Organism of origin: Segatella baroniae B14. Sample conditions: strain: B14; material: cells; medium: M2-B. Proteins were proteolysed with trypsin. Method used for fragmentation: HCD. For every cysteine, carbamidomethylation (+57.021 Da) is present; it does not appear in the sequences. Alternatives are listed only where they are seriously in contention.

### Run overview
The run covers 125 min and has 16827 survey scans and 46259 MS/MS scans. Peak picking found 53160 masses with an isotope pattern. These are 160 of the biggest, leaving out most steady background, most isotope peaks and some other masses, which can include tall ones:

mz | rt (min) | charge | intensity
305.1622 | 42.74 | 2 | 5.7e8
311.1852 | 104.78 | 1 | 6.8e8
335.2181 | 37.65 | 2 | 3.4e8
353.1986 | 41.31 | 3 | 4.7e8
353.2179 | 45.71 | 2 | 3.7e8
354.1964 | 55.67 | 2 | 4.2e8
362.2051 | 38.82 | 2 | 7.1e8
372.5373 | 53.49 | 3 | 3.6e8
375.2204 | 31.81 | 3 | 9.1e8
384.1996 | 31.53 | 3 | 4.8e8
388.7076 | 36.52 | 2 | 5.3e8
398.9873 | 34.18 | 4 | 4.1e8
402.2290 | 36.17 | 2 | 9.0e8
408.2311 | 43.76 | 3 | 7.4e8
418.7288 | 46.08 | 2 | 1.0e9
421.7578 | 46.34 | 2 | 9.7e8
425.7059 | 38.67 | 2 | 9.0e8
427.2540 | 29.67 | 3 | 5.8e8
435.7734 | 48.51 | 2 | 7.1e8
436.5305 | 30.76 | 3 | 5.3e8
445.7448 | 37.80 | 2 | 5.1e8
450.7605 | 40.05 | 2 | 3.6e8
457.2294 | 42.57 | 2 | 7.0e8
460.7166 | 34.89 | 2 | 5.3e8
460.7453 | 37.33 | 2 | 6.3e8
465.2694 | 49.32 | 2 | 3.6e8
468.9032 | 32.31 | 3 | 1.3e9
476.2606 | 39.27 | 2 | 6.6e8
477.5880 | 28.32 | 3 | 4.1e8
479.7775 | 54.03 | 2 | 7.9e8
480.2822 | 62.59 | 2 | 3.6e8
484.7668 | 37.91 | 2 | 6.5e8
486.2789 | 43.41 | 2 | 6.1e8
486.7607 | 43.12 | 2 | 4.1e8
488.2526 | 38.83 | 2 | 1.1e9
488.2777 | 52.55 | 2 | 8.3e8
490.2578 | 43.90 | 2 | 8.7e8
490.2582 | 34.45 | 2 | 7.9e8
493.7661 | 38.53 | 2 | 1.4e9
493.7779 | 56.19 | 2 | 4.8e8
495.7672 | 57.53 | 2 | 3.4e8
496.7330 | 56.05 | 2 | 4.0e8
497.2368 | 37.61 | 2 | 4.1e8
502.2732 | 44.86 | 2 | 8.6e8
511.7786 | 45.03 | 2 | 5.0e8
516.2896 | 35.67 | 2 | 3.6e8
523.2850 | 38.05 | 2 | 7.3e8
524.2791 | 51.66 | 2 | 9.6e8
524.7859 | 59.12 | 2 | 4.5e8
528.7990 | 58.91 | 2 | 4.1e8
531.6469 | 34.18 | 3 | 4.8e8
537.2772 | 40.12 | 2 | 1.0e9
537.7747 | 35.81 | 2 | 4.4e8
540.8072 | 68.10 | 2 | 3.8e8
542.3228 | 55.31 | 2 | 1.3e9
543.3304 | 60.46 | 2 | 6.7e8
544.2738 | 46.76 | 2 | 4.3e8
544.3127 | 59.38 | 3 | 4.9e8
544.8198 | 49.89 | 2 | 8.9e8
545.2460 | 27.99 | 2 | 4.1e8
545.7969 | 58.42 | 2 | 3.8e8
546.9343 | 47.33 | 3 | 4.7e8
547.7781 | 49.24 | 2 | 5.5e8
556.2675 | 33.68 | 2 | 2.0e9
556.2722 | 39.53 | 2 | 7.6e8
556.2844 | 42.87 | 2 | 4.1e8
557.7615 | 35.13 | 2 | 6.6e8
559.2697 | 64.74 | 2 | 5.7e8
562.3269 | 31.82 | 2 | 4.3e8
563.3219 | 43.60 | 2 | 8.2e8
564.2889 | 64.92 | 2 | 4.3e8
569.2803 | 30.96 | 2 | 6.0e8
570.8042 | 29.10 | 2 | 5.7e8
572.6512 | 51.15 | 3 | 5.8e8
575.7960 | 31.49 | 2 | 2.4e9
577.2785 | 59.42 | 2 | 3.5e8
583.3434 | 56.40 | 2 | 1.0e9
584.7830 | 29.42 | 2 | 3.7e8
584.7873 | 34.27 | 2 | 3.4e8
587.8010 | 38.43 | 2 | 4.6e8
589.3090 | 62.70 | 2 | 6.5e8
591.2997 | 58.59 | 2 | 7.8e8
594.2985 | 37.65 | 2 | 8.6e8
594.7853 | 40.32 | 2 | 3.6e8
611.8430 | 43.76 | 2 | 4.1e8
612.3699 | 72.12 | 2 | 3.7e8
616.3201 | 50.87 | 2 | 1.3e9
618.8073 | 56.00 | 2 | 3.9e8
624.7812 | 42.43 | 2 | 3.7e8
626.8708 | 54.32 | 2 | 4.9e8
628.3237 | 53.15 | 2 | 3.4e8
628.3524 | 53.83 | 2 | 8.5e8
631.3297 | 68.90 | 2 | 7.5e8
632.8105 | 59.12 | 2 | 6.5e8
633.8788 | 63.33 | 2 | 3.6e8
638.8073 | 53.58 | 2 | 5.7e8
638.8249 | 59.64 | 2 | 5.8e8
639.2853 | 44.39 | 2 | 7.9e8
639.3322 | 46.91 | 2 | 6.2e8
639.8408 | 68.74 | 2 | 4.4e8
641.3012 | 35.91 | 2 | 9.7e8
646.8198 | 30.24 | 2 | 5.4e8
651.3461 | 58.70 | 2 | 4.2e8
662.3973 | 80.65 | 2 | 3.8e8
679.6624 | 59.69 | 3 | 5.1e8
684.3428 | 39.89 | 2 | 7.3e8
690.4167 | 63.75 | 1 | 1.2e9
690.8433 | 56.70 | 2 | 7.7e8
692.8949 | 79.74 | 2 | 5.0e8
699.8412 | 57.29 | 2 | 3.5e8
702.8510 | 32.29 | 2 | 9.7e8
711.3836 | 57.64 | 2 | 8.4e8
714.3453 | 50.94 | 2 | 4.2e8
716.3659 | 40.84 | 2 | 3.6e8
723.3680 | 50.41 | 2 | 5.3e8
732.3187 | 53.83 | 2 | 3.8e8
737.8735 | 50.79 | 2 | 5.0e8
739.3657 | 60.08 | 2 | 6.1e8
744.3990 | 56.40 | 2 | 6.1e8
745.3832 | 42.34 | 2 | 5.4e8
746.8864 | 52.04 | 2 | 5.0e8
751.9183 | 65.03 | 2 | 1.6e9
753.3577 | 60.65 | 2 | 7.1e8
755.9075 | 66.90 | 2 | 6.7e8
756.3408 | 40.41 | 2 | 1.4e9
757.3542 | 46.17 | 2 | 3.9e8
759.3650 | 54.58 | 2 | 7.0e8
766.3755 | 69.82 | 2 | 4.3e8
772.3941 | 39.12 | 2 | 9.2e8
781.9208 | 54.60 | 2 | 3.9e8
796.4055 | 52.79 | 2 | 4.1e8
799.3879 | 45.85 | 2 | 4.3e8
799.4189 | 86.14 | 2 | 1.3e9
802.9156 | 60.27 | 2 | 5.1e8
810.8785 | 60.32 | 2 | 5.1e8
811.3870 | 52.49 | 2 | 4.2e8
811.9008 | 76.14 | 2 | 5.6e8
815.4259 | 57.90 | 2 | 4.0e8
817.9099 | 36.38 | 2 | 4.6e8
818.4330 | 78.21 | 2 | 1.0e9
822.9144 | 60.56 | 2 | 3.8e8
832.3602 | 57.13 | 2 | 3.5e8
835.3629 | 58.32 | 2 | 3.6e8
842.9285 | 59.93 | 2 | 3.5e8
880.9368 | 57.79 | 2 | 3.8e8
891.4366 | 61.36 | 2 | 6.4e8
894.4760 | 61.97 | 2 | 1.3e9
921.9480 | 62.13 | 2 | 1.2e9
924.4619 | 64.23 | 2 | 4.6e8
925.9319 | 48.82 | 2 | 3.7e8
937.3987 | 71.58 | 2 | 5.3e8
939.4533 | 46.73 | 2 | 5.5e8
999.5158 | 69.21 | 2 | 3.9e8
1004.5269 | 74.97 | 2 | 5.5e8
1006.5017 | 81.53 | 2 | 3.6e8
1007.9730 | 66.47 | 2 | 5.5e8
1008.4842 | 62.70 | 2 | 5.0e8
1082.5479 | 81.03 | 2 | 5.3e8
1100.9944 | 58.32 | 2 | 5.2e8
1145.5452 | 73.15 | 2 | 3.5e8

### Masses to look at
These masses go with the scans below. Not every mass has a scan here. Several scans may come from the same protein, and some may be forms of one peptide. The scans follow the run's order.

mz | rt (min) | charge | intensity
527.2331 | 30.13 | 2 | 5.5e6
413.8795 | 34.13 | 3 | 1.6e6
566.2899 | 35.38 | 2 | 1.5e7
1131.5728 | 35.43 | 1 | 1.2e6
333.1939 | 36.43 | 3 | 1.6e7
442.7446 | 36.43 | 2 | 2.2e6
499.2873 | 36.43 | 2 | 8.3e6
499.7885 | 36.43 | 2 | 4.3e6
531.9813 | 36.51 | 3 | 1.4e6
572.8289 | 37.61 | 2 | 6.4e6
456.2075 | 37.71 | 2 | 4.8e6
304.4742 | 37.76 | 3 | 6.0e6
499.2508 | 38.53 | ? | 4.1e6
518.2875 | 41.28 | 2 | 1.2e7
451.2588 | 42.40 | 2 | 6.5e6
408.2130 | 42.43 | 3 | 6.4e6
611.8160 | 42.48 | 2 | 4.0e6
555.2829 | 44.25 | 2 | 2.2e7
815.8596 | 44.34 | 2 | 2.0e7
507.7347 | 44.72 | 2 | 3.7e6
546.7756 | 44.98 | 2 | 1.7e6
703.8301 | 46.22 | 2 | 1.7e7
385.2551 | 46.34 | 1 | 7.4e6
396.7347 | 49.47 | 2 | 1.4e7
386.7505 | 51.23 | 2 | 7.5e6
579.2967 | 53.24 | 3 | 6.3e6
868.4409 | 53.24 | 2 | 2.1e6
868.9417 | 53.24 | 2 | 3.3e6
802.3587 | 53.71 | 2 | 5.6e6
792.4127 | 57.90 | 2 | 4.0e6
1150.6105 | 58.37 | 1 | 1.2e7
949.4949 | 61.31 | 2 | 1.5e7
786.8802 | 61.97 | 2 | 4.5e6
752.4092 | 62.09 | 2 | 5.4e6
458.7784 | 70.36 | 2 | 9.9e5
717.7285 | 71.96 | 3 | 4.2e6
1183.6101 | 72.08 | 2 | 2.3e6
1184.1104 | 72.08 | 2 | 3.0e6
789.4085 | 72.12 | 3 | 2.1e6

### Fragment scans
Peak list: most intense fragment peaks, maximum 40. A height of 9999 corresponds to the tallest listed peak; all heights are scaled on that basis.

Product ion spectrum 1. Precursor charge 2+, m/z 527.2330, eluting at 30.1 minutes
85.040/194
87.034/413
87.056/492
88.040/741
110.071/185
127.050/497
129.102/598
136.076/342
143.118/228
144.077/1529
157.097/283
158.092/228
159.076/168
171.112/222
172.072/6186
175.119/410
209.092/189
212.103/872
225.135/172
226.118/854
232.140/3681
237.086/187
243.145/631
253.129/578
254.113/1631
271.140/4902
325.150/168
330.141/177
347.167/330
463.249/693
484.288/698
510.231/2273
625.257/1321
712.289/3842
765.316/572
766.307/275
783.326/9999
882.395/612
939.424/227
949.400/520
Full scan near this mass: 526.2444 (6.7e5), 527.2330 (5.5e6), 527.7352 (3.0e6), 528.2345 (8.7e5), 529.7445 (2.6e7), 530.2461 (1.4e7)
Best match: NGVASDYDGR, 0.99
Source protein: Outer membrane protein (PBR_2238, D8DUJ9, Segatella baroniae)
Interpreted peaks:
mz,ion
87.056,a1
88.040,D immonium
129.102,int GV-CO
136.076,Y immonium
143.118,int VA-CO
144.077,a2
157.097,int GV
158.092,y1-NH3
159.076,int AS
171.112,int VA
172.072,b2
175.119,y1
232.140,y2
243.145,a3
253.129,b3-H2O
254.113,b3-NH3
271.140,b3
325.150,b4-NH3
330.141,y3-NH3
347.167,y3
510.231,y4
625.257,y5
712.289,y6
765.316,y7-H2O
766.307,y7-NH3
783.326,y7
882.395,y8
939.424,y9

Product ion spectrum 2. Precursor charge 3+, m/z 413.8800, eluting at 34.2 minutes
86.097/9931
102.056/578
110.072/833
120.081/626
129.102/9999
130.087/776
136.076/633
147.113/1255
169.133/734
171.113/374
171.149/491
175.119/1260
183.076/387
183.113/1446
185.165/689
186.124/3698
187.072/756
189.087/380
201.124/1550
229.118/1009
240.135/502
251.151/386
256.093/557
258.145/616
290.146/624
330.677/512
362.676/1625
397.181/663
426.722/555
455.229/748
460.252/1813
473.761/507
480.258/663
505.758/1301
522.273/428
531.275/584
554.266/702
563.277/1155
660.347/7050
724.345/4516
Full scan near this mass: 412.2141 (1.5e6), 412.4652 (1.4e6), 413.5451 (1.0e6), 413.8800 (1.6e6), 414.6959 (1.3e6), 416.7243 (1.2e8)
Best match: LDTGKPM[Oxidation]GTFR isolated at M+1, 0.98
Source protein: Pectinesterase (PBR_0733, D8DT54, Segatella baroniae)
Interpreted peaks:
mz,ion
86.097,L/I immonium
120.081,F immonium
175.119,y1
186.124,int GK
201.124,a2
229.118,b2
258.145,b5 2+
330.677,y6-CH4SO 2+
362.676,y6 2+
426.722,y7 2+
473.761,y9-CH4SO 2+
480.258,y4
505.758,y9 2+
531.275,y10-CH4SO 2+
554.266,y10-H2O 2+
563.277,y10 2+
660.347,y6-CH4SO
724.345,y6

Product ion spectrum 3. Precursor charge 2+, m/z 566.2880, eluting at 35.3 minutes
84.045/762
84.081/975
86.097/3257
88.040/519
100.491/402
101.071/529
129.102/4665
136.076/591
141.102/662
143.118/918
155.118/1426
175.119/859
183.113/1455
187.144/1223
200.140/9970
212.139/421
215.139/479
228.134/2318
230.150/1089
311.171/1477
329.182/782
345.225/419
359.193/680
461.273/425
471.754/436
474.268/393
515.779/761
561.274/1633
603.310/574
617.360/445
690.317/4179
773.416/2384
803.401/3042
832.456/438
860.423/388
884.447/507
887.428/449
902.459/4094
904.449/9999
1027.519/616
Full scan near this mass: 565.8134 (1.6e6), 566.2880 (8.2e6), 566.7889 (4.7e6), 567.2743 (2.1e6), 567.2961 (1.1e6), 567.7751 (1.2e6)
Best match: NITIENNSAR, 0.99
Source protein: Pectinesterase (PBR_0733, D8DT54, Segatella baroniae)
Interpreted peaks:
mz,ion
84.045,E-H2O immonium
86.097,L/I immonium
175.119,y1
187.144,int IT-CO
200.140,a2
215.139,int IT
228.134,b2
311.171,b3-H2O
329.182,b3
561.274,y5
690.317,y6
803.401,y7
887.428,y8-NH3
904.449,y8
Probably co-isolated: TKEGLEEGLR (2+), giving b2 230.150, y3 345.225, b3 359.193, y4 474.268, y5 603.310, y7 773.416, y8 902.459

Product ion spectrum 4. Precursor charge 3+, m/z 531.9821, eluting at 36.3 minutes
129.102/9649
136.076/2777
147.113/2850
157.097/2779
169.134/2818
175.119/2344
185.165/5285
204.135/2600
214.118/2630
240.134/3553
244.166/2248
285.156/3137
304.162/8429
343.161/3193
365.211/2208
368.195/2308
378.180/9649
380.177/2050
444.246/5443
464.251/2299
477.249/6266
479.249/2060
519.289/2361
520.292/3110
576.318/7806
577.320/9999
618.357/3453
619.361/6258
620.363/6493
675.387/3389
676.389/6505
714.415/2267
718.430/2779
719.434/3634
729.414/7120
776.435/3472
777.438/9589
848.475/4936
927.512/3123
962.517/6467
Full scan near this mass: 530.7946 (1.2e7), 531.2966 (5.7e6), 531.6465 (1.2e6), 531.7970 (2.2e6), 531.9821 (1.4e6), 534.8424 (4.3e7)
Best match: unidentified

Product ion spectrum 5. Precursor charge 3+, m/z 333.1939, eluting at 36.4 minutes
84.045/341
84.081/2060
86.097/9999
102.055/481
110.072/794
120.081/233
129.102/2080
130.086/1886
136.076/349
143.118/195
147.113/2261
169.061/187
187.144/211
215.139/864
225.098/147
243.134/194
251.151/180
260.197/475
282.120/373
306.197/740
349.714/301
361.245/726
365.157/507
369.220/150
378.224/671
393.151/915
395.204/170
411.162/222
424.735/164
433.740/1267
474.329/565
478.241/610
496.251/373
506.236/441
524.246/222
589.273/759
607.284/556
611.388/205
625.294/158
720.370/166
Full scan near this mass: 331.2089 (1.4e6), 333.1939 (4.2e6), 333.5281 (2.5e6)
Best match: IEGSHITLK, 0.99
Source protein: Pectinesterase (PBR_0733, D8DT54, Segatella baroniae)
Interpreted peaks:
mz,ion
84.045,E-H2O immonium
84.081,K-NH3 immonium
86.097,L/I immonium
102.055,E immonium
110.072,H immonium
129.102,y1-H2O
130.086,y1-NH3
147.113,y1
215.139,a2
225.098,int SH
243.134,b2
251.151,int HI
260.197,y2
282.120,int GSH
306.197,y5 2+
349.714,y6 2+
361.245,y3
369.220,y7-H2O 2+
378.224,y7 2+
395.204,int GSHI
411.162,int EGSH
433.740,y8-H2O 2+
474.329,y4
496.251,a5
506.236,b5-H2O
524.246,b5
611.388,y5
720.370,b7-H2O

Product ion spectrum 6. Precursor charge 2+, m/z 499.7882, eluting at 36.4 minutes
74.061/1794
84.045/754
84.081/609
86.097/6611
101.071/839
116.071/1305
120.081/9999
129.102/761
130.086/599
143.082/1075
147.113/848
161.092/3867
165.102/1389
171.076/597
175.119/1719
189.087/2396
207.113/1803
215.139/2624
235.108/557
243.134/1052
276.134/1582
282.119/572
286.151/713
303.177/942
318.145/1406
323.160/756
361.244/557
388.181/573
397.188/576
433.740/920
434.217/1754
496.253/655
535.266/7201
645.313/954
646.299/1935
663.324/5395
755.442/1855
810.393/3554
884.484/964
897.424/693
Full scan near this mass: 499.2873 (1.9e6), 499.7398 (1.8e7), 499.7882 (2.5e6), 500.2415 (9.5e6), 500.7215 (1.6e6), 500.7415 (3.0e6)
Best match: IEGSHITLK isolated at M+1, 0.60
Source protein: Pectinesterase (PBR_0733, D8DT54, Segatella baroniae), if the peptide is right
Interpreted peaks:
mz,ion
74.061,T immonium
84.045,E-H2O immonium
84.081,K-NH3 immonium
86.097,L/I immonium
129.102,y1-H2O
130.086,y1-NH3
147.113,y1
215.139,a2
243.134,b2
282.119,int GSH
361.244,y3
433.740,y8-H2O 2+
755.442,y7
884.484,y8

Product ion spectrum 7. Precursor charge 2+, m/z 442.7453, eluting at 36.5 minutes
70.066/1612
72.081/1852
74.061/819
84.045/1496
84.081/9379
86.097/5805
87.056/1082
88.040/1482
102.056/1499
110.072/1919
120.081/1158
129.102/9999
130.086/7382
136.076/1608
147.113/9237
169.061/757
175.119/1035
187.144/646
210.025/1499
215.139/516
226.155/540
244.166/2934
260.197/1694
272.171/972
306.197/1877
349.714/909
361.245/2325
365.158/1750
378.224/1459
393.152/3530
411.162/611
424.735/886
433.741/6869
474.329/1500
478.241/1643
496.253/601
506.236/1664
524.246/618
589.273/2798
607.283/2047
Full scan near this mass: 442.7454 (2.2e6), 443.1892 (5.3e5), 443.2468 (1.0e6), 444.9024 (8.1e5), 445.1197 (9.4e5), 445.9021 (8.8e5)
Against scan 5, this peptide measures about 113.08 Da lighter. The two peak together, so the shorter may have broken off the longer in the ion source. Recurring here: that scan's y1, y2, y3, y4, y5 2+, y6 2+ and y7 2+. Shifted by that mass: scan 5's b5 to 411.162 (b4 here).
Best match: EGSHITLK, 0.99
Source protein: Pectinesterase (PBR_0733, D8DT54, Segatella baroniae)
Interpreted peaks:
mz,ion
74.061,T immonium
84.045,E-H2O immonium
84.081,K-NH3 immonium
86.097,L/I immonium
102.056,a1
110.072,H immonium
129.102,y1-H2O
130.086,y1-NH3
147.113,y1
169.061,b2-H2O
187.144,int IT-CO
215.139,int IT
260.197,y2
306.197,y5 2+
349.714,y6 2+
361.245,y3
378.224,y7 2+
393.152,b4-H2O
411.162,b4
433.741,precursor-H2O 2+
474.329,y4
496.253,a5
506.236,b5-H2O
524.246,b5
607.283,b6-H2O

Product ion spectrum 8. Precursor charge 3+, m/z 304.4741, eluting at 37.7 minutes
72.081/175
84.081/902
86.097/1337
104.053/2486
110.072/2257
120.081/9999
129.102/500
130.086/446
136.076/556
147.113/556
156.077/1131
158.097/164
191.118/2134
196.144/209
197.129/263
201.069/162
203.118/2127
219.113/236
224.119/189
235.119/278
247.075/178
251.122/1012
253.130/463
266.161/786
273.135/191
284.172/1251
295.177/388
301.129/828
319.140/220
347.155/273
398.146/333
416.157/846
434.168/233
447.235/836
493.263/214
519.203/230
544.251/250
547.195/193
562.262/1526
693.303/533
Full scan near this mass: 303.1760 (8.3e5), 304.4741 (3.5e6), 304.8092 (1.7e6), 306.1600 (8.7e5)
Best match: AFMDYHK, 0.99
Source protein: Pectinesterase (PBR_0733, D8DT54, Segatella baroniae)
Interpreted peaks:
mz,ion
84.081,K-NH3 immonium
104.053,M immonium
110.072,H immonium
120.081,F immonium
129.102,y1-H2O
130.086,y1-NH3
136.076,Y immonium
147.113,y1
191.118,a2
219.113,b2
224.119,y3 2+
247.075,int MD
266.161,y2-H2O
273.135,int YH-CO
284.172,y2
301.129,int YH
347.155,y5 2+
416.157,int DYH
447.235,y3
544.251,y4-H2O
547.195,int MDYH
562.262,y4
693.303,y5

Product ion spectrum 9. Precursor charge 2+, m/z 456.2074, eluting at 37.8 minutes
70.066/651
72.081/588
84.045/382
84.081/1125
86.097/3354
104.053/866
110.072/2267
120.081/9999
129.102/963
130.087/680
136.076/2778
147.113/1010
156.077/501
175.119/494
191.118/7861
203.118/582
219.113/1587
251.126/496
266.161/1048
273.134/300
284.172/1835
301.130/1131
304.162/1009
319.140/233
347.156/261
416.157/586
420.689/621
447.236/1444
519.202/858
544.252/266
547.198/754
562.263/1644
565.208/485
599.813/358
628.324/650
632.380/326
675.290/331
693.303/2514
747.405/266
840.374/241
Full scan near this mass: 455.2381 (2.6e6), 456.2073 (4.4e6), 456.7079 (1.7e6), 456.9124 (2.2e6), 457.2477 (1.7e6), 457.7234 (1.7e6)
Same neutral mass as scan 8, in a different charge state and at about the same time. Shared peaks include that scan's b2, y1, y2, y3, y4, y5 and y5 2+.
Best match: AFMDYHK, 0.99
Source protein: Pectinesterase (PBR_0733, D8DT54, Segatella baroniae)
Interpreted peaks:
mz,ion
84.081,K-NH3 immonium
104.053,M immonium
110.072,H immonium
120.081,F immonium
129.102,y1-H2O
130.087,y1-NH3
136.076,Y immonium
147.113,y1
191.118,a2
219.113,b2
266.161,y2-H2O
273.134,int YH-CO
284.172,y2
301.130,int YH
347.156,y5 2+
416.157,int DYH
420.689,y6 2+
447.236,y3
544.252,y4-H2O
547.198,int MDYH
562.263,y4
675.290,y5-H2O
693.303,y5
840.374,y6

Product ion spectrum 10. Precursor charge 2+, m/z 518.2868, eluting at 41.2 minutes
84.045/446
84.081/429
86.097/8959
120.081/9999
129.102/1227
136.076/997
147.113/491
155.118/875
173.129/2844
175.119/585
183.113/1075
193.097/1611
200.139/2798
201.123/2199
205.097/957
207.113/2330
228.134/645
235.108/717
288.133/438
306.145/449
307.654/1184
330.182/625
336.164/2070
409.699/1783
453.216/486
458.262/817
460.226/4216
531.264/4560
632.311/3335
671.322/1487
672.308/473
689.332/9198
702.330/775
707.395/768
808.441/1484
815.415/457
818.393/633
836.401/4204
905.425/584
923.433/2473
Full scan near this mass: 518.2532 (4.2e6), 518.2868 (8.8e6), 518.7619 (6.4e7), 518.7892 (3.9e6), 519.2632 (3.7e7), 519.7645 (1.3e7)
Best match: NLTSSVTSVK, 0.90
Source protein: Outer membrane protein (PBR_2238, D8DUJ9, Segatella baroniae)
Interpreted peaks:
mz,ion
84.081,K-NH3 immonium
86.097,L/I immonium
129.102,y1-H2O
147.113,y1
200.139,a2
228.134,b2
707.395,y7
808.441,y8
Probably co-isolated: LSFGTAGNNR (2+), giving y1 175.119, b2 201.123, y4 460.226, y5 531.264, y6 632.311, y7 689.332, y8 836.401, y9 923.433

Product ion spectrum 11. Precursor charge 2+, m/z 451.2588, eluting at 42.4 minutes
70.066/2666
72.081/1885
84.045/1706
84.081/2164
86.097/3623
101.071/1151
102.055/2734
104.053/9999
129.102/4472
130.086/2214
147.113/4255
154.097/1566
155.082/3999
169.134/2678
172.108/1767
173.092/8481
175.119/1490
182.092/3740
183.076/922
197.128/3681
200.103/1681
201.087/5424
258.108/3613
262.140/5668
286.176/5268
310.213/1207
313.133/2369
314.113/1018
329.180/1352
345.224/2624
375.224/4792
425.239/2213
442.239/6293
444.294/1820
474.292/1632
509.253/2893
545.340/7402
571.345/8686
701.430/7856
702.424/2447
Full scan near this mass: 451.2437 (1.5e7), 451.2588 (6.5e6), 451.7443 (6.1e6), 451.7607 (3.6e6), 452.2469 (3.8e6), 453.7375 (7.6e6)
Best match: AEGVTVGIR, 0.99
Source protein: Xylose isomerase domain protein TIM barrel (PBR_1237, D8DYY8, Segatella baroniae)
Interpreted peaks:
mz,ion
72.081,V immonium
84.045,E-H2O immonium
86.097,L/I immonium
102.055,E immonium
173.092,a2
175.119,y1
183.076,b2-H2O
201.087,b2
258.108,b3
345.224,y3
444.294,y4
545.340,y5
701.430,y7

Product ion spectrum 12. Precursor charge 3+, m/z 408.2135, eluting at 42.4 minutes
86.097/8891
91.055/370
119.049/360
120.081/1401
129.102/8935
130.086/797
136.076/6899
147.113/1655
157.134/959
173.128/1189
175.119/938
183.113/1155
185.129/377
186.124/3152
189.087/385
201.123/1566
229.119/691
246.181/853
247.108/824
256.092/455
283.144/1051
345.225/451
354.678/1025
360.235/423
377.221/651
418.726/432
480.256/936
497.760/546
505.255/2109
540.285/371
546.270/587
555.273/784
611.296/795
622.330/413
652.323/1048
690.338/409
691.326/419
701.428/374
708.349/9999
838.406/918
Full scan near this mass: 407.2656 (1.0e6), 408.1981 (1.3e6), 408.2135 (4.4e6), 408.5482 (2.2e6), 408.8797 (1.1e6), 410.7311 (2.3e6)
Best match: LDTGKPMGTFR, 0.99
Source protein: Pectinesterase (PBR_0733, D8DT54, Segatella baroniae)
Interpreted peaks:
mz,ion
86.097,L/I immonium
120.081,F immonium
175.119,y1
186.124,int GK
201.123,a2
229.119,b2
354.678,y6 2+
418.726,y7 2+
480.256,y4
497.760,y9 2+
546.270,y10-H2O 2+
555.273,y10 2+
611.296,y5
690.338,y6-H2O
691.326,y6-NH3
708.349,y6

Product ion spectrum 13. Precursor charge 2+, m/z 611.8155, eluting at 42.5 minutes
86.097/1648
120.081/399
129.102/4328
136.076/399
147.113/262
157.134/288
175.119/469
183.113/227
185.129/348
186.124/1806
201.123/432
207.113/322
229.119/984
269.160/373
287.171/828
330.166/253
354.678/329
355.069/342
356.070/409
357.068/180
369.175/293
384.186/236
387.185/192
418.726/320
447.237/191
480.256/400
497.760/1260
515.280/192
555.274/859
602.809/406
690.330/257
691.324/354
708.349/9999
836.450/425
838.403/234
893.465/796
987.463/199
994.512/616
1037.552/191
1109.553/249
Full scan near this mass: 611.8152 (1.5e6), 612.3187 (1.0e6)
Same neutral mass as scan 12, in a different charge state and at about the same time. Recurring here: scan 12's b2, y1, y4, y6, y6 2+, y7 2+, y9 2+ and y10 2+.
Best match: LDTGKPMGTFR, 0.99
Source protein: Pectinesterase (PBR_0733, D8DT54, Segatella baroniae)
Interpreted peaks:
mz,ion
86.097,L/I immonium
120.081,F immonium
175.119,y1
186.124,int GK
201.123,a2
229.119,b2
269.160,int TGK-H2O
287.171,int TGK
330.166,b3
354.678,y6 2+
369.175,b4-H2O
387.185,b4
418.726,y7 2+
447.237,y8 2+
480.256,y4
497.760,y9 2+
515.280,b5
555.274,y10 2+
602.809,precursor-H2O 2+
691.324,y6-NH3
708.349,y6
836.450,y7
893.465,y8
994.512,y9

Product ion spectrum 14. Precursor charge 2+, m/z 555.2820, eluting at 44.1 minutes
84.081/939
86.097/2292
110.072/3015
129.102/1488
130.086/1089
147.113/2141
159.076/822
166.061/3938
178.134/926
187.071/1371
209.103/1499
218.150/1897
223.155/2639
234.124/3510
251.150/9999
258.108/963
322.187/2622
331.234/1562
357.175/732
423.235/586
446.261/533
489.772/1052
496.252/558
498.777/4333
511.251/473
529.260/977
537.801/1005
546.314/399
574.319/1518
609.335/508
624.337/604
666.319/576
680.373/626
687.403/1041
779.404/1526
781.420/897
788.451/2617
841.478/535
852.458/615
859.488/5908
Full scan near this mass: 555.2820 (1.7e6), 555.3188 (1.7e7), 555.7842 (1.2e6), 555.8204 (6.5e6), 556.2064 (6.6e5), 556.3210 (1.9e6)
Best match: DAAATALYGTR, 0.90
Source protein: Outer membrane protein (PBR_2238, D8DUJ9, Segatella baroniae)
Interpreted peaks:
mz,ion
86.097,L/I immonium
159.076,a2
187.071,b2
258.108,b3
496.252,y4
609.335,y5
680.373,y6
781.420,y7
852.458,y8
Probably co-isolated: LHATLGADIAK (2+), giving y1 147.113, y2 218.150, b2 251.150, b3 322.187, y3 331.234, b4 423.235, y4 446.261, y6 574.319, y7 687.403, b8 779.404, y8 788.451, y9 859.488

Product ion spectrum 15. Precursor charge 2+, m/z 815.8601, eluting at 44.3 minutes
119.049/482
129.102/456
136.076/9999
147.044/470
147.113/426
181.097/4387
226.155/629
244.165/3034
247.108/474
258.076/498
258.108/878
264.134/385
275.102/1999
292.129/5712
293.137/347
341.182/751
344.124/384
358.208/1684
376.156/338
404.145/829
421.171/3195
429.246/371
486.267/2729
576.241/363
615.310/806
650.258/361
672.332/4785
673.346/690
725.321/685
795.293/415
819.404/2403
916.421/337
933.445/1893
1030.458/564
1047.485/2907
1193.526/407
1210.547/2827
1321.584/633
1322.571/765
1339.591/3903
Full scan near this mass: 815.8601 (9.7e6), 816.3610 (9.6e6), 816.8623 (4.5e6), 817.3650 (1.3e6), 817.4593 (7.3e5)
Best match: YQEYNNFGEGANPK, 0.99
Source protein: Pectinesterase (PBR_0733, D8DT54, Segatella baroniae)
Interpreted peaks:
mz,ion
129.102,y1-H2O
136.076,Y immonium
147.113,y1
226.155,y2-H2O
244.165,y2
258.108,int QE
264.134,a2
275.102,b2-NH3
292.129,b2
341.182,y3-NH3
358.208,y3
404.145,b3-NH3
421.171,b3
429.246,y4
486.267,y5
615.310,y6
672.332,y7
725.321,y13-H2O 2+
795.293,b6-NH3
819.404,y8
916.421,y9-NH3
933.445,y9
1030.458,y10-NH3
1047.485,y10
1193.526,y11-NH3
1210.547,y11
1321.584,y12-H2O
1322.571,y12-NH3
1339.591,y12

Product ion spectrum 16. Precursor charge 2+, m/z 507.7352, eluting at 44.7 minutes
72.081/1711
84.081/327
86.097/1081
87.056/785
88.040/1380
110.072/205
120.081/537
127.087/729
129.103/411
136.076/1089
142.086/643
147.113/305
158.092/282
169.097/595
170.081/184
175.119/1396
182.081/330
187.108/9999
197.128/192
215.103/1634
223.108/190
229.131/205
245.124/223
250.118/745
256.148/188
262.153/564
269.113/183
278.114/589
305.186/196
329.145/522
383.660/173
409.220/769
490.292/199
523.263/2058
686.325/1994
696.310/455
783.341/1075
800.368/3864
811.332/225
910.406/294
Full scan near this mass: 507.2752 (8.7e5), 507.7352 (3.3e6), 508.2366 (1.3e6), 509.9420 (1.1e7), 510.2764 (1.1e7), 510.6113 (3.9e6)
Best match: DVNYNFSR, 0.99
Source protein: Xylose isomerase domain protein TIM barrel (PBR_1237, D8DYY8, Segatella baroniae)
Interpreted peaks:
mz,ion
72.081,V immonium
87.056,N immonium
88.040,a1
120.081,F immonium
136.076,Y immonium
158.092,y1-NH3
175.119,y1
187.108,a2
215.103,b2
245.124,y2-NH3
250.118,int NY-CO
262.153,y2
278.114,int NY
329.145,b3
409.220,y3
523.263,y4
686.325,y5
783.341,y6-NH3
800.368,y6

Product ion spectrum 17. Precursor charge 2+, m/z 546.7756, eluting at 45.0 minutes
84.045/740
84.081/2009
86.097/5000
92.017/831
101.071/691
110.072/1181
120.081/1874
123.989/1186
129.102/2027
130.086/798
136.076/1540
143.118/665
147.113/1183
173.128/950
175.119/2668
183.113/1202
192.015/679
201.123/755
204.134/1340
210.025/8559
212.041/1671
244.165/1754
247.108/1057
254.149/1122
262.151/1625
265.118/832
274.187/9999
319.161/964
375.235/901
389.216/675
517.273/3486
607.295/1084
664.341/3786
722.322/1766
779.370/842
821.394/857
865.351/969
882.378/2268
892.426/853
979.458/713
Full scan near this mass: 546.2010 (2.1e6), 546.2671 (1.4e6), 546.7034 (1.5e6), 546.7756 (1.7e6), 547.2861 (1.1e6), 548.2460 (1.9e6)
Best match: LSAVDNFGNR, 0.99
Source protein: Glutamine--fructose-6-phosphate aminotransferase [isomerizing] (glmS, D8DSY2, Segatella baroniae)
Interpreted peaks:
mz,ion
86.097,L/I immonium
120.081,F immonium
173.128,a2
175.119,y1
183.113,b2-H2O
201.123,b2
244.165,a3
254.149,b3-H2O
607.295,y5
722.322,y6
821.394,y7
892.426,y8
979.458,y9

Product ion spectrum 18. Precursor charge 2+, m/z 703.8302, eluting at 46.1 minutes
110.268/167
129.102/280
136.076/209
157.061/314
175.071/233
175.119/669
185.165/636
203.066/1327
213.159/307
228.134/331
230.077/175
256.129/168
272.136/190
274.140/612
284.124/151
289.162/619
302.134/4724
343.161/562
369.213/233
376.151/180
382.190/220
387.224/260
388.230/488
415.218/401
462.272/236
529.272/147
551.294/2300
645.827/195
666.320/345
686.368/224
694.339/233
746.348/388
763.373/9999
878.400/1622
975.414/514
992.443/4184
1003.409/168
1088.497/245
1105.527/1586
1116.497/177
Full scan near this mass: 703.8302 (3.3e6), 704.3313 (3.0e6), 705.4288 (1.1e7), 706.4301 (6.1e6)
Best match: SDVINDPDYVNR, 0.99
Source protein: Outer membrane protein (PBR_2238, D8DUJ9, Segatella baroniae)
Interpreted peaks:
mz,ion
136.076,Y immonium
175.071,a2
175.119,y1
185.165,int VI-CO
203.066,b2
213.159,int VI
228.134,int IN
230.077,int ND
272.136,y2-NH3
274.140,a3
284.124,b3-H2O
289.162,y2
302.134,b3
343.161,int IND
376.151,int PDY
382.190,y6 2+
387.224,a4
388.230,y3
415.218,b4
551.294,y4
666.320,y5
746.348,y6-NH3
763.373,y6
878.400,y7
975.414,y8-NH3
992.443,y8
1088.497,y9-NH3
1105.527,y9

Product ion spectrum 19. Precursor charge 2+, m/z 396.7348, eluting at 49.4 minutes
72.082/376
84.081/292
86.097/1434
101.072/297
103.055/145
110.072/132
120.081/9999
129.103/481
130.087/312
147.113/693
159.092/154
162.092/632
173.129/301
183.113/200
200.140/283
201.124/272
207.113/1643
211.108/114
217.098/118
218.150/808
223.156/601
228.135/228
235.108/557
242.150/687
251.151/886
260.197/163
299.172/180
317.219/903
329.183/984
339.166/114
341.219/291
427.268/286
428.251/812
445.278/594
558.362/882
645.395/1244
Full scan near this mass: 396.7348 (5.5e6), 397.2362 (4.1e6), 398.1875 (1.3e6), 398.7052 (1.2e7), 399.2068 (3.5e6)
Best match: FSIQVAK, 0.99
Source protein: Outer membrane protein (PBR_2238, D8DUJ9, Segatella baroniae)
Interpreted peaks:
mz,ion
72.082,V immonium
84.081,K-NH3 immonium
86.097,L/I immonium
101.072,Q immonium
120.081,F immonium
129.103,y1-H2O
130.087,y1-NH3
147.113,y1
200.140,y2-H2O
201.124,y2-NH3
207.113,a2
217.098,b2-H2O
218.150,y2
228.135,int QV
235.108,b2
242.150,int IQ
299.172,int QVA
317.219,y3
329.183,int SIQ
341.219,int IQV
427.268,y4-H2O
428.251,y4-NH3
445.278,y4
558.362,y5
645.395,y6

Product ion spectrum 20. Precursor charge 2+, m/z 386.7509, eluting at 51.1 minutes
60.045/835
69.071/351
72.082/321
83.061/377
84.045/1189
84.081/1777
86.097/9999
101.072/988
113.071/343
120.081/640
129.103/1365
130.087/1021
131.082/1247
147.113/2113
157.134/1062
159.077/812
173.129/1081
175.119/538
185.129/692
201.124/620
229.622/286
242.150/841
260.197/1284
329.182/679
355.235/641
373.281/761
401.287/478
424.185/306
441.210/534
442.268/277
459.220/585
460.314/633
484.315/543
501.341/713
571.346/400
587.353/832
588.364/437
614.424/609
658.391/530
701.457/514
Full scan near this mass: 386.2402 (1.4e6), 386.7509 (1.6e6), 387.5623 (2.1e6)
Best match: ASIQLLK, 0.99
Source protein: Xylose isomerase domain protein TIM barrel (PBR_1237, D8DYY8, Segatella baroniae)
Interpreted peaks:
mz,ion
60.045,S immonium
84.045,Q-NH3 immonium
84.081,K-NH3 immonium
86.097,L/I immonium
101.072,Q immonium
129.103,y1-H2O
130.087,y1-NH3
131.082,a2
147.113,y1
159.077,b2
173.129,int SI-CO
201.124,int SI
242.150,int IQ
260.197,y2
329.182,int SIQ
355.235,int IQL
373.281,y3
442.268,int SIQL
484.315,y4-NH3
501.341,y4
614.424,y5
701.457,y6

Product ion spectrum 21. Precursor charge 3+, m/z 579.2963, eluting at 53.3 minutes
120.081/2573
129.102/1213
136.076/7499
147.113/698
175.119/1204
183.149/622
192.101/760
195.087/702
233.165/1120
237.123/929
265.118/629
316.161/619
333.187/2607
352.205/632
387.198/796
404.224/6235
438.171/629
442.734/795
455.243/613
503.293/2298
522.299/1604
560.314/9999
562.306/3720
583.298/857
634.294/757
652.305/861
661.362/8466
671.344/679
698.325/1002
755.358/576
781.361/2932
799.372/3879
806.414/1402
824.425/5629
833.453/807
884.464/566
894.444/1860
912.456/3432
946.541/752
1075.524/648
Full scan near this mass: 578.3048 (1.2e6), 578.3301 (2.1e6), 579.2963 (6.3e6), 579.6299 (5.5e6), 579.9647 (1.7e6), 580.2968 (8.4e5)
Best match: FLGHQDTIYTGVAGTR, 0.99
Source protein: Pectinesterase (PBR_0733, D8DT54, Segatella baroniae)
Interpreted peaks:
mz,ion
120.081,F immonium
136.076,Y immonium
175.119,y1
195.087,int GH
233.165,a2
237.123,int YT-CO
265.118,int YT
316.161,y3-NH3
333.187,y3
387.198,y4-NH3
404.224,y4
438.171,int GHQD
455.243,b4
503.293,y5
560.314,y6
583.298,b5
661.362,y7
698.325,b6
781.361,b7-H2O
799.372,b7
806.414,y8-H2O
824.425,y8
884.464,a8
894.444,b8-H2O
912.456,b8
1075.524,b9

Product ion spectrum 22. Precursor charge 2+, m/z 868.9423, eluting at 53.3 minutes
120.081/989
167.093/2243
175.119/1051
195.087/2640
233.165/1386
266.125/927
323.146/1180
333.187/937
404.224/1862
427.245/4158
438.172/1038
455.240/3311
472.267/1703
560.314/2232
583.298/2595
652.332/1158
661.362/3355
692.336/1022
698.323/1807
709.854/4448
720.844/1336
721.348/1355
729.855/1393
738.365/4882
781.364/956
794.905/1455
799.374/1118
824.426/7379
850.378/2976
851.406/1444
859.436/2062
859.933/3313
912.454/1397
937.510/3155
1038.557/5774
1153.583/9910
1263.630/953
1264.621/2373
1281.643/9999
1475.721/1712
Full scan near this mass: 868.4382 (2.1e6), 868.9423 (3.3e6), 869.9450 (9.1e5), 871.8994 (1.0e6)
Best match: FLGHQDTIYTGVAGTR isolated at M+1, 0.99
Source protein: Pectinesterase (PBR_0733, D8DT54, Segatella baroniae)
Interpreted peaks:
mz,ion
120.081,F immonium
167.093,int GH-CO
175.119,y1
195.087,int GH
233.165,a2
266.125,int HQ
323.146,int GHQ
333.187,y3
404.224,y4
427.245,a4
438.172,int GHQD
455.240,b4
560.314,y6
583.298,b5
661.362,y7
698.323,b6
709.854,y13 2+
729.855,y14-NH3 2+
738.365,y14 2+
781.364,b7-H2O
794.905,y15 2+
799.374,b7
824.426,y8
859.436,precursor-H2O 2+
859.933,precursor-NH3 2+
912.454,b8
937.510,y9
1038.557,y10
1153.583,y11
1263.630,y12-H2O
1264.621,y12-NH3
1281.643,y12
1475.721,y14

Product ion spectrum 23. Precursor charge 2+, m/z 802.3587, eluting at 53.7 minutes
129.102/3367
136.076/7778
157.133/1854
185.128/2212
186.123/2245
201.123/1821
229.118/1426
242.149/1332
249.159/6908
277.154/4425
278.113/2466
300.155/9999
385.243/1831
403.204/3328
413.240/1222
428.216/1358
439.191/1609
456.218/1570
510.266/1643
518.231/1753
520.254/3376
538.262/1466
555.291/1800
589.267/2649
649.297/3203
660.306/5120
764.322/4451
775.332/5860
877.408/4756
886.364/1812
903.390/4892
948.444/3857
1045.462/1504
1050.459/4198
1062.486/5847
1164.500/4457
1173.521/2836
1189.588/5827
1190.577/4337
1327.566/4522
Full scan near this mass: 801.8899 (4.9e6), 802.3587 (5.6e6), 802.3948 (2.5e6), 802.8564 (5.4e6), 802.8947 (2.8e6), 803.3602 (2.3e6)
Best match: IYYNFQDAADNNR, 0.99
Source protein: Xylose isomerase domain protein TIM barrel (PBR_1237, D8DYY8, Segatella baroniae)
Interpreted peaks:
mz,ion
136.076,Y immonium
249.159,a2
277.154,b2
278.113,int YN
403.204,y3
518.231,y4
589.267,y5
660.306,y6
775.332,y7
886.364,y8-NH3
903.390,y8
1050.459,y9
1164.500,y10
1327.566,y11

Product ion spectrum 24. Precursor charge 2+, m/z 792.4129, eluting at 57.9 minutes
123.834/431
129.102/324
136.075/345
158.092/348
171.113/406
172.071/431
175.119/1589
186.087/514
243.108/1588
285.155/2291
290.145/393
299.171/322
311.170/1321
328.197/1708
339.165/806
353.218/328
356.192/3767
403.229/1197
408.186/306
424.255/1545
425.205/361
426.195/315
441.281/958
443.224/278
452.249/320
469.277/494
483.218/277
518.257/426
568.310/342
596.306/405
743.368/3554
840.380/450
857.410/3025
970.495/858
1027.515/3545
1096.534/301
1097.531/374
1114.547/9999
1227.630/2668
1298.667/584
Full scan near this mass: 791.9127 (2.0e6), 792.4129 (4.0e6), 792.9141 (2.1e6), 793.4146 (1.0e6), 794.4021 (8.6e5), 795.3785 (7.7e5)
Best match: IGNAISGINPQDIDR isolated at M+1, 0.99
Source protein: Outer membrane protein (PBR_2238, D8DUJ9, Segatella baroniae)
Interpreted peaks:
mz,ion
158.092,y1-NH3
171.113,b2
172.071,int GN
175.119,y1
186.087,int NA
243.108,int GNA
285.155,b3
290.145,y2
299.171,int NAI
328.197,a4
339.165,b4-NH3
356.192,b4
403.229,y3
441.281,a5
452.249,b5-NH3
469.277,b5
518.257,y4
596.306,b7-NH3
743.368,y6
840.380,y7-NH3
857.410,y7
970.495,y8
1027.515,y9
1096.534,y10-H2O
1097.531,y10-H2O isotope
1114.547,y10
1227.630,y11
1298.667,y12

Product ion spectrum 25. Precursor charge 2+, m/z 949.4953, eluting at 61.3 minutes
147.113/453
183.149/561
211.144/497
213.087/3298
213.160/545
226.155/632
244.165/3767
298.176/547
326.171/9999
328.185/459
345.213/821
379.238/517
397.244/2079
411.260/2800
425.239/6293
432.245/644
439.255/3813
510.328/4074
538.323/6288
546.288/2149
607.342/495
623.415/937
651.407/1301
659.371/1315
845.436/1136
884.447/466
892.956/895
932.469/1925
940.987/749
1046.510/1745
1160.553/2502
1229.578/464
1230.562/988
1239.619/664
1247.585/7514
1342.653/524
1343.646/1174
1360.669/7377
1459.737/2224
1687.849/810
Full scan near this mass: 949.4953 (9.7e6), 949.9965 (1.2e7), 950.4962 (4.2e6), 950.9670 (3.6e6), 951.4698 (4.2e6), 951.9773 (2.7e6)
Best match: IPDLVLSNNSGEINSTPK, 0.99
Source protein: Outer membrane protein (PBR_2238, D8DUJ9, Segatella baroniae)
Interpreted peaks:
mz,ion
147.113,y1
183.149,a2
211.144,b2
213.087,int PD
213.160,int LV
226.155,y2-H2O
244.165,y2
298.176,a3
326.171,b3
328.185,y3-NH3
345.213,y3
411.260,a4
425.239,int PDLV
432.245,y4
439.255,b4
510.328,a5
538.323,b5
546.288,y5
623.415,a6
651.407,b6
659.371,y6
845.436,y8
884.447,y17-NH3 2+
892.956,y17 2+
932.469,y9
940.987,precursor-NH3 2+
1046.510,y10
1160.553,y11
1229.578,y12-H2O
1230.562,y12-NH3
1239.619,b12
1247.585,y12
1342.653,y13-H2O
1343.646,y13-NH3
1360.669,y13
1459.737,y14
1687.849,y16

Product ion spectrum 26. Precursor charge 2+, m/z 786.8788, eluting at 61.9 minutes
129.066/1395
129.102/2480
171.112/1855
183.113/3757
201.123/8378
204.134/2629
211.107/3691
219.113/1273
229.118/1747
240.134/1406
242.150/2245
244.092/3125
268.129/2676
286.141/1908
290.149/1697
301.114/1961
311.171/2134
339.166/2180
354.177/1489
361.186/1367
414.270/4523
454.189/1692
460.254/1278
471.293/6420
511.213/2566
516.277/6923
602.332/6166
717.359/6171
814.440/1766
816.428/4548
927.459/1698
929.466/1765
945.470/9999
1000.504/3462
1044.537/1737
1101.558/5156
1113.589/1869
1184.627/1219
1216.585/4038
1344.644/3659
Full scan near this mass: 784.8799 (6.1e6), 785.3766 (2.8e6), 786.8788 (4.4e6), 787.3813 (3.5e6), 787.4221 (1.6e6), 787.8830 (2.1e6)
Best match: EVGADGVEVDMGPLGK, 0.99
Source protein: Xylose isomerase domain protein TIM barrel (PBR_1237, D8DYY8, Segatella baroniae)
Interpreted peaks:
mz,ion
129.066,int GA
129.102,y1-H2O
171.112,int LG
201.123,a2
204.134,y2
211.107,b2-H2O
229.118,b2
244.092,int GAD
268.129,b3-H2O
286.141,b3
301.114,int GADG
339.166,b4-H2O
414.270,y4
454.189,b5-H2O
471.293,y5
511.213,b6-H2O
602.332,y6
717.359,y7
816.428,y8
927.459,y9-H2O
945.470,y9
1044.537,y10
1101.558,y11
1216.585,y12
1344.644,y14

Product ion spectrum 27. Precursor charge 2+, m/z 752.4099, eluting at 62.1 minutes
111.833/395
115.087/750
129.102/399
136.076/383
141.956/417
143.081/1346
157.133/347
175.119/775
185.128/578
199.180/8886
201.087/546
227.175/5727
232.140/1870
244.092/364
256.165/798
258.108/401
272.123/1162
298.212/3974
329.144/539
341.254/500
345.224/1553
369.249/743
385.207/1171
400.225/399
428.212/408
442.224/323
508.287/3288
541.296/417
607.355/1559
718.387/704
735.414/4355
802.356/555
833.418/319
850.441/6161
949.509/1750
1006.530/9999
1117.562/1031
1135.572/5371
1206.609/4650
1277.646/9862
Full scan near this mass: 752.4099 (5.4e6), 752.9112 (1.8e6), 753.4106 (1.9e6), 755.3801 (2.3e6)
Best match: LIAAEGVDQVYLGR, 0.99
Source protein: Pectinesterase (PBR_0733, D8DT54, Segatella baroniae)
Interpreted peaks:
mz,ion
115.087,int AA-CO
136.076,Y immonium
143.081,int AA
157.133,int IA-CO
175.119,y1
185.128,int IA
199.180,a2
201.087,int AE
227.175,b2
232.140,y2
244.092,int DQ
256.165,int IAA
258.108,int AEG
272.123,int AAE
298.212,b3
329.144,int AAEG
341.254,a4
345.224,y3
369.249,b4
385.207,int IAAE
508.287,y4
607.355,y5
718.387,y6-NH3
735.414,y6
833.418,y7-NH3
850.441,y7
949.509,y8
1006.530,y9
1117.562,y10-H2O
1135.572,y10
1206.609,y11
1277.646,y12

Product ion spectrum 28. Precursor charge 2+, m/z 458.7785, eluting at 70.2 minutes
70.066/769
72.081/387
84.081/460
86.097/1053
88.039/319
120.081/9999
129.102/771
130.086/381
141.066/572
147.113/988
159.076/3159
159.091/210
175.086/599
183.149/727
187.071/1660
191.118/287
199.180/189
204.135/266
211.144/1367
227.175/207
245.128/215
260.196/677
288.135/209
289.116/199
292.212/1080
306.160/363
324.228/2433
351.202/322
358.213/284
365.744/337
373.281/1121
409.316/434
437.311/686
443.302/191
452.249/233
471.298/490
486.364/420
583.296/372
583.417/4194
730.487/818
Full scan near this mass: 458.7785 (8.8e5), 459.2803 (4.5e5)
Best match: DAFPILIK, 0.99
Source protein: Glutamine--fructose-6-phosphate aminotransferase [isomerizing] (glmS, D8DSY2, Segatella baroniae)
Interpreted peaks:
mz,ion
70.066,P immonium
84.081,K-NH3 immonium
86.097,L/I immonium
88.039,a1
120.081,F immonium
129.102,y1-H2O
130.086,y1-NH3
147.113,y1
159.076,a2
183.149,int PI-CO
187.071,b2
199.180,int IL-CO
211.144,int PI
227.175,int IL
245.128,int FP
260.196,y2
292.212,y5 2+
324.228,int PIL
358.213,int FPI
365.744,y6 2+
373.281,y3
437.311,int PILI
471.298,int FPIL
486.364,y4
583.417,y5
730.487,y6

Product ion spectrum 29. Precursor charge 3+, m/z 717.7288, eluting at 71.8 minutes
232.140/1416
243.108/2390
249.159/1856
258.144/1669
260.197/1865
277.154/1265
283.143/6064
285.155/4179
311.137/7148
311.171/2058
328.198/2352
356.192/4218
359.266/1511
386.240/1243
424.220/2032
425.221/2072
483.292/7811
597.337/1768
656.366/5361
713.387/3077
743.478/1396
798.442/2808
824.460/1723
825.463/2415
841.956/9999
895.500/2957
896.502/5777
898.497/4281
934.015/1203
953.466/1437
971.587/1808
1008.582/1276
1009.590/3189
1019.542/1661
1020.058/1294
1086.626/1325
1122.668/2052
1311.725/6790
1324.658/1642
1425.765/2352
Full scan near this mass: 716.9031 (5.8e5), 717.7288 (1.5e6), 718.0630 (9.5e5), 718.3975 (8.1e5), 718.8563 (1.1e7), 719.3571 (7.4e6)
Best match: IGNAISGINPQDIDRIDVLK, 0.99
Source protein: Outer membrane protein (PBR_2238, D8DUJ9, Segatella baroniae)
Interpreted peaks:
mz,ion
243.108,int GNA
258.144,int ISG
260.197,y2
285.155,b3
328.198,a4
356.192,b4
359.266,y3
656.366,y11 2+
713.387,y12 2+
743.478,y6
798.442,y14 2+
841.956,y15 2+
898.497,y16 2+
934.015,y17 2+
971.587,y8
1019.542,y19 2+
1311.725,y11
1425.765,y12
Probably co-isolated: FYLIANLNPPAAK (2+), giving b2 311.137, y4 386.240, b3 424.220, y5 483.292, y6 597.337, y8 824.460, y9 895.500, y10 1008.582

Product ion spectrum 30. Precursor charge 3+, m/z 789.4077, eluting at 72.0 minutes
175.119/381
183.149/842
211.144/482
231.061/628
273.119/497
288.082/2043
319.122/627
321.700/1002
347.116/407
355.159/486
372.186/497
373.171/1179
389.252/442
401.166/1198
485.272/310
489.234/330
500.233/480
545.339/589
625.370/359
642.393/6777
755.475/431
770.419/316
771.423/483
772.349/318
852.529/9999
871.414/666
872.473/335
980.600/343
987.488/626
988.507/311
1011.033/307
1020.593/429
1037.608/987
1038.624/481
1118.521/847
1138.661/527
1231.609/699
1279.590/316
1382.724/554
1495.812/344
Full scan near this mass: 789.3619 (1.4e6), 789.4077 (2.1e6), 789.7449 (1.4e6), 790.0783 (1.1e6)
Best match: DDGIVSGQVLDETGQPLPGVTIR, 0.99
Source protein: Outer membrane protein (PBR_2238, D8DUJ9, Segatella baroniae)
Interpreted peaks:
mz,ion
175.119,y1
183.149,int PL-CO
211.144,int PL
231.061,b2
273.119,int SGQ
288.082,b3
321.700,y6 2+
372.186,int VSGQ
373.171,a4
389.252,y3
401.166,b4
500.233,b5
545.339,y5
625.370,y6-NH3
642.393,y6
755.475,y7
772.349,b8
852.529,y8
871.414,b9
1037.608,y10
1138.661,y11
1382.724,y13
1495.812,y14

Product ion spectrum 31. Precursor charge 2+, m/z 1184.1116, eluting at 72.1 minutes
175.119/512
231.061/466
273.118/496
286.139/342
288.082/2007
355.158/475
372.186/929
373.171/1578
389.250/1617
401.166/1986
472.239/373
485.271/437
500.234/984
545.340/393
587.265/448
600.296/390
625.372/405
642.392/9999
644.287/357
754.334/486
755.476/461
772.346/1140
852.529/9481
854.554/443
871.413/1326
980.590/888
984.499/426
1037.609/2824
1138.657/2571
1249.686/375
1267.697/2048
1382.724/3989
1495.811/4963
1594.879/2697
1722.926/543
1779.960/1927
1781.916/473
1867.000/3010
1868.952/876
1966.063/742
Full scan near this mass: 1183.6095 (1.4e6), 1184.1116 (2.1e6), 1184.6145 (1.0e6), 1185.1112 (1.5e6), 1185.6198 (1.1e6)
Best match: DDGIVSGQVLDETGQPLPGVTIR isolated at M+1, 0.99
Source protein: Outer membrane protein (PBR_2238, D8DUJ9, Segatella baroniae)
Interpreted peaks:
mz,ion
175.119,y1
231.061,b2
273.118,int SGQ
286.139,int DGI
288.082,b3
372.186,int VSGQ
373.171,a4
389.250,y3
401.166,b4
472.239,a5
500.234,b5
545.340,y5
587.265,b6
625.372,y6-NH3
642.392,y6
644.287,b7
754.334,b8-H2O
755.476,y7
772.346,b8
852.529,y8
871.413,b9
980.590,y9
984.499,b10
1037.609,y10
1138.657,y11
1249.686,y12-H2O
1267.697,y12
1382.724,y13
1495.811,y14
1594.879,y15
1722.926,y16
1779.960,y17
1867.000,y18
1966.063,y19

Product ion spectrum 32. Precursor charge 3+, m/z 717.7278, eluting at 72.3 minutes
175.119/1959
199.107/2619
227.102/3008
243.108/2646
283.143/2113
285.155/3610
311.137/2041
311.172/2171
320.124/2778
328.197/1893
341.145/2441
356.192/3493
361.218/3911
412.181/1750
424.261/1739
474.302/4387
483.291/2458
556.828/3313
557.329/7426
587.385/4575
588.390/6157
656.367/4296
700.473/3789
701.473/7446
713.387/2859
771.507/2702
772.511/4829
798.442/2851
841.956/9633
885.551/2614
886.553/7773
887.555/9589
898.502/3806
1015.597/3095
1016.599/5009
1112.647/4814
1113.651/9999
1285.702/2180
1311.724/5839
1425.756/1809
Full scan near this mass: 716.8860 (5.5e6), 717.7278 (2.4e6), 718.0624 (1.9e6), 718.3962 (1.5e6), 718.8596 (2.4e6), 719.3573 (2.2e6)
The same precursor as scan 29 and at about the same time. Recurring here: that scan's b4, y11, y11 2+, y12, y12 2+, y14 2+, y15 2+ and y16 2+.
Best match: IGNAISGINPQDIDRIDVLK, 0.90
Source protein: Outer membrane protein (PBR_2238, D8DUJ9, Segatella baroniae)
Interpreted peaks:
mz,ion
243.108,int GNA
285.155,b3
328.197,a4
341.145,int PQD
356.192,b4
656.367,y11 2+
713.387,y12 2+
798.442,y14 2+
841.956,y15 2+
898.502,y16 2+
1311.724,y11
1425.756,y12

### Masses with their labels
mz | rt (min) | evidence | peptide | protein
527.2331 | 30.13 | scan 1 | NGVASDYDGR | Outer membrane protein (D8DUJ9)
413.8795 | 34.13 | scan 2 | LDTGKPM[Oxidation]GTFR isolated at M+1 | Pectinesterase (D8DT54)
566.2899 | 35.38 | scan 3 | NITIENNSAR | Pectinesterase (D8DT54)
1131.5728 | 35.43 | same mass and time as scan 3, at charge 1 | NITIENNSAR | Pectinesterase (D8DT54)
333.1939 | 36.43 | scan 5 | IEGSHITLK | Pectinesterase (D8DT54)
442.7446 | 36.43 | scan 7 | EGSHITLK | Pectinesterase (D8DT54)
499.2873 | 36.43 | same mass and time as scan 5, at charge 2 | IEGSHITLK | Pectinesterase (D8DT54)
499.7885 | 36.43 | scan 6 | IEGSHITLK isolated at M+1 (uncertain) | Pectinesterase (D8DT54), if the peptide is right
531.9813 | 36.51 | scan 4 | unassigned | -
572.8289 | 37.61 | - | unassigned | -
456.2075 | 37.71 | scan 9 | AFMDYHK | Pectinesterase (D8DT54)
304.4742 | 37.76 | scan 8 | AFMDYHK | Pectinesterase (D8DT54)
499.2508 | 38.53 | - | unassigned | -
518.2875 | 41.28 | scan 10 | NLTSSVTSVK | Outer membrane protein (D8DUJ9)
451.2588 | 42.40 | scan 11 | AEGVTVGIR | Xylose isomerase domain protein TIM barrel (D8DYY8)
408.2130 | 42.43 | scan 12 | LDTGKPMGTFR | Pectinesterase (D8DT54)
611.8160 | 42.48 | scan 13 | LDTGKPMGTFR | Pectinesterase (D8DT54)
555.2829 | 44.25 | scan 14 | DAAATALYGTR | Outer membrane protein (D8DUJ9)
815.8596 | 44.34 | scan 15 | YQEYNNFGEGANPK | Pectinesterase (D8DT54)
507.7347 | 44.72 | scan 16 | DVNYNFSR | Xylose isomerase domain protein TIM barrel (D8DYY8)
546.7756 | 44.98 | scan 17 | LSAVDNFGNR | glmS
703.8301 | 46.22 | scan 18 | SDVINDPDYVNR | Outer membrane protein (D8DUJ9)
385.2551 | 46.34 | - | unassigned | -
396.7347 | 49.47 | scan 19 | FSIQVAK | Outer membrane protein (D8DUJ9)
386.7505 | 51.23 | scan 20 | ASIQLLK | Xylose isomerase domain protein TIM barrel (D8DYY8)
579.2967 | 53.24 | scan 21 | FLGHQDTIYTGVAGTR | Pectinesterase (D8DT54)
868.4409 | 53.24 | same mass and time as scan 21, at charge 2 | FLGHQDTIYTGVAGTR | Pectinesterase (D8DT54)
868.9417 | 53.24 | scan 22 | FLGHQDTIYTGVAGTR isolated at M+1 | Pectinesterase (D8DT54)
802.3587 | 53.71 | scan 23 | IYYNFQDAADNNR | Xylose isomerase domain protein TIM barrel (D8DYY8)
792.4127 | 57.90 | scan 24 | IGNAISGINPQDIDR isolated at M+1 | Outer membrane protein (D8DUJ9)
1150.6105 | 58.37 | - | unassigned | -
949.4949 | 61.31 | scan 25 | IPDLVLSNNSGEINSTPK | Outer membrane protein (D8DUJ9)
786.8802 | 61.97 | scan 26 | EVGADGVEVDMGPLGK | Xylose isomerase domain protein TIM barrel (D8DYY8)
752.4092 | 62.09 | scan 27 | LIAAEGVDQVYLGR | Pectinesterase (D8DT54)
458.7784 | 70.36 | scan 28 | DAFPILIK | glmS
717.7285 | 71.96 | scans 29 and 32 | IGNAISGINPQDIDRIDVLK | Outer membrane protein (D8DUJ9)
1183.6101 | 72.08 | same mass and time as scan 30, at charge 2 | DDGIVSGQVLDETGQPLPGVTIR | Outer membrane protein (D8DUJ9)
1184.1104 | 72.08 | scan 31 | DDGIVSGQVLDETGQPLPGVTIR isolated at M+1 | Outer membrane protein (D8DUJ9)
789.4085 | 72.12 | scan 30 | DDGIVSGQVLDETGQPLPGVTIR | Outer membrane protein (D8DUJ9)

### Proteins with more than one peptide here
- Scans 1, 10, 14, 18, 19, 24, 25, 29, 30, 31 and 32: 9 peptides of Outer membrane protein (PBR_2238, D8DUJ9, Segatella baroniae). These scans cover residues 35-57, 63-79, 132-141, 161-178 and 210-252 of its 262 residues.
- Scans 2, 3, 5, 7, 8, 9, 12, 13, 15, 21, 22 and 27: 8 peptides of Pectinesterase (PBR_0733, D8DT54, Segatella baroniae). These scans cover residues 51-57, 102-112, 118-136, 157-172, 228-241 and 279-292 of its 325 residues. Scan 6 may belong here too.
- Scans 11, 16, 20, 23 and 26: 5 peptides of Xylose isomerase domain protein TIM barrel (PBR_1237, D8DYY8, Segatella baroniae). These scans cover residues 39-54, 154-162, 169-175, 184-196 and 260-267 of its 281 residues.
- Scans 17 and 28: 2 peptides of Glutamine--fructose-6-phosphate aminotransferase [isomerizing] (glmS, D8DSY2, Segatella baroniae). These scans cover residues 12-19 and 285-294 of its 614 residues.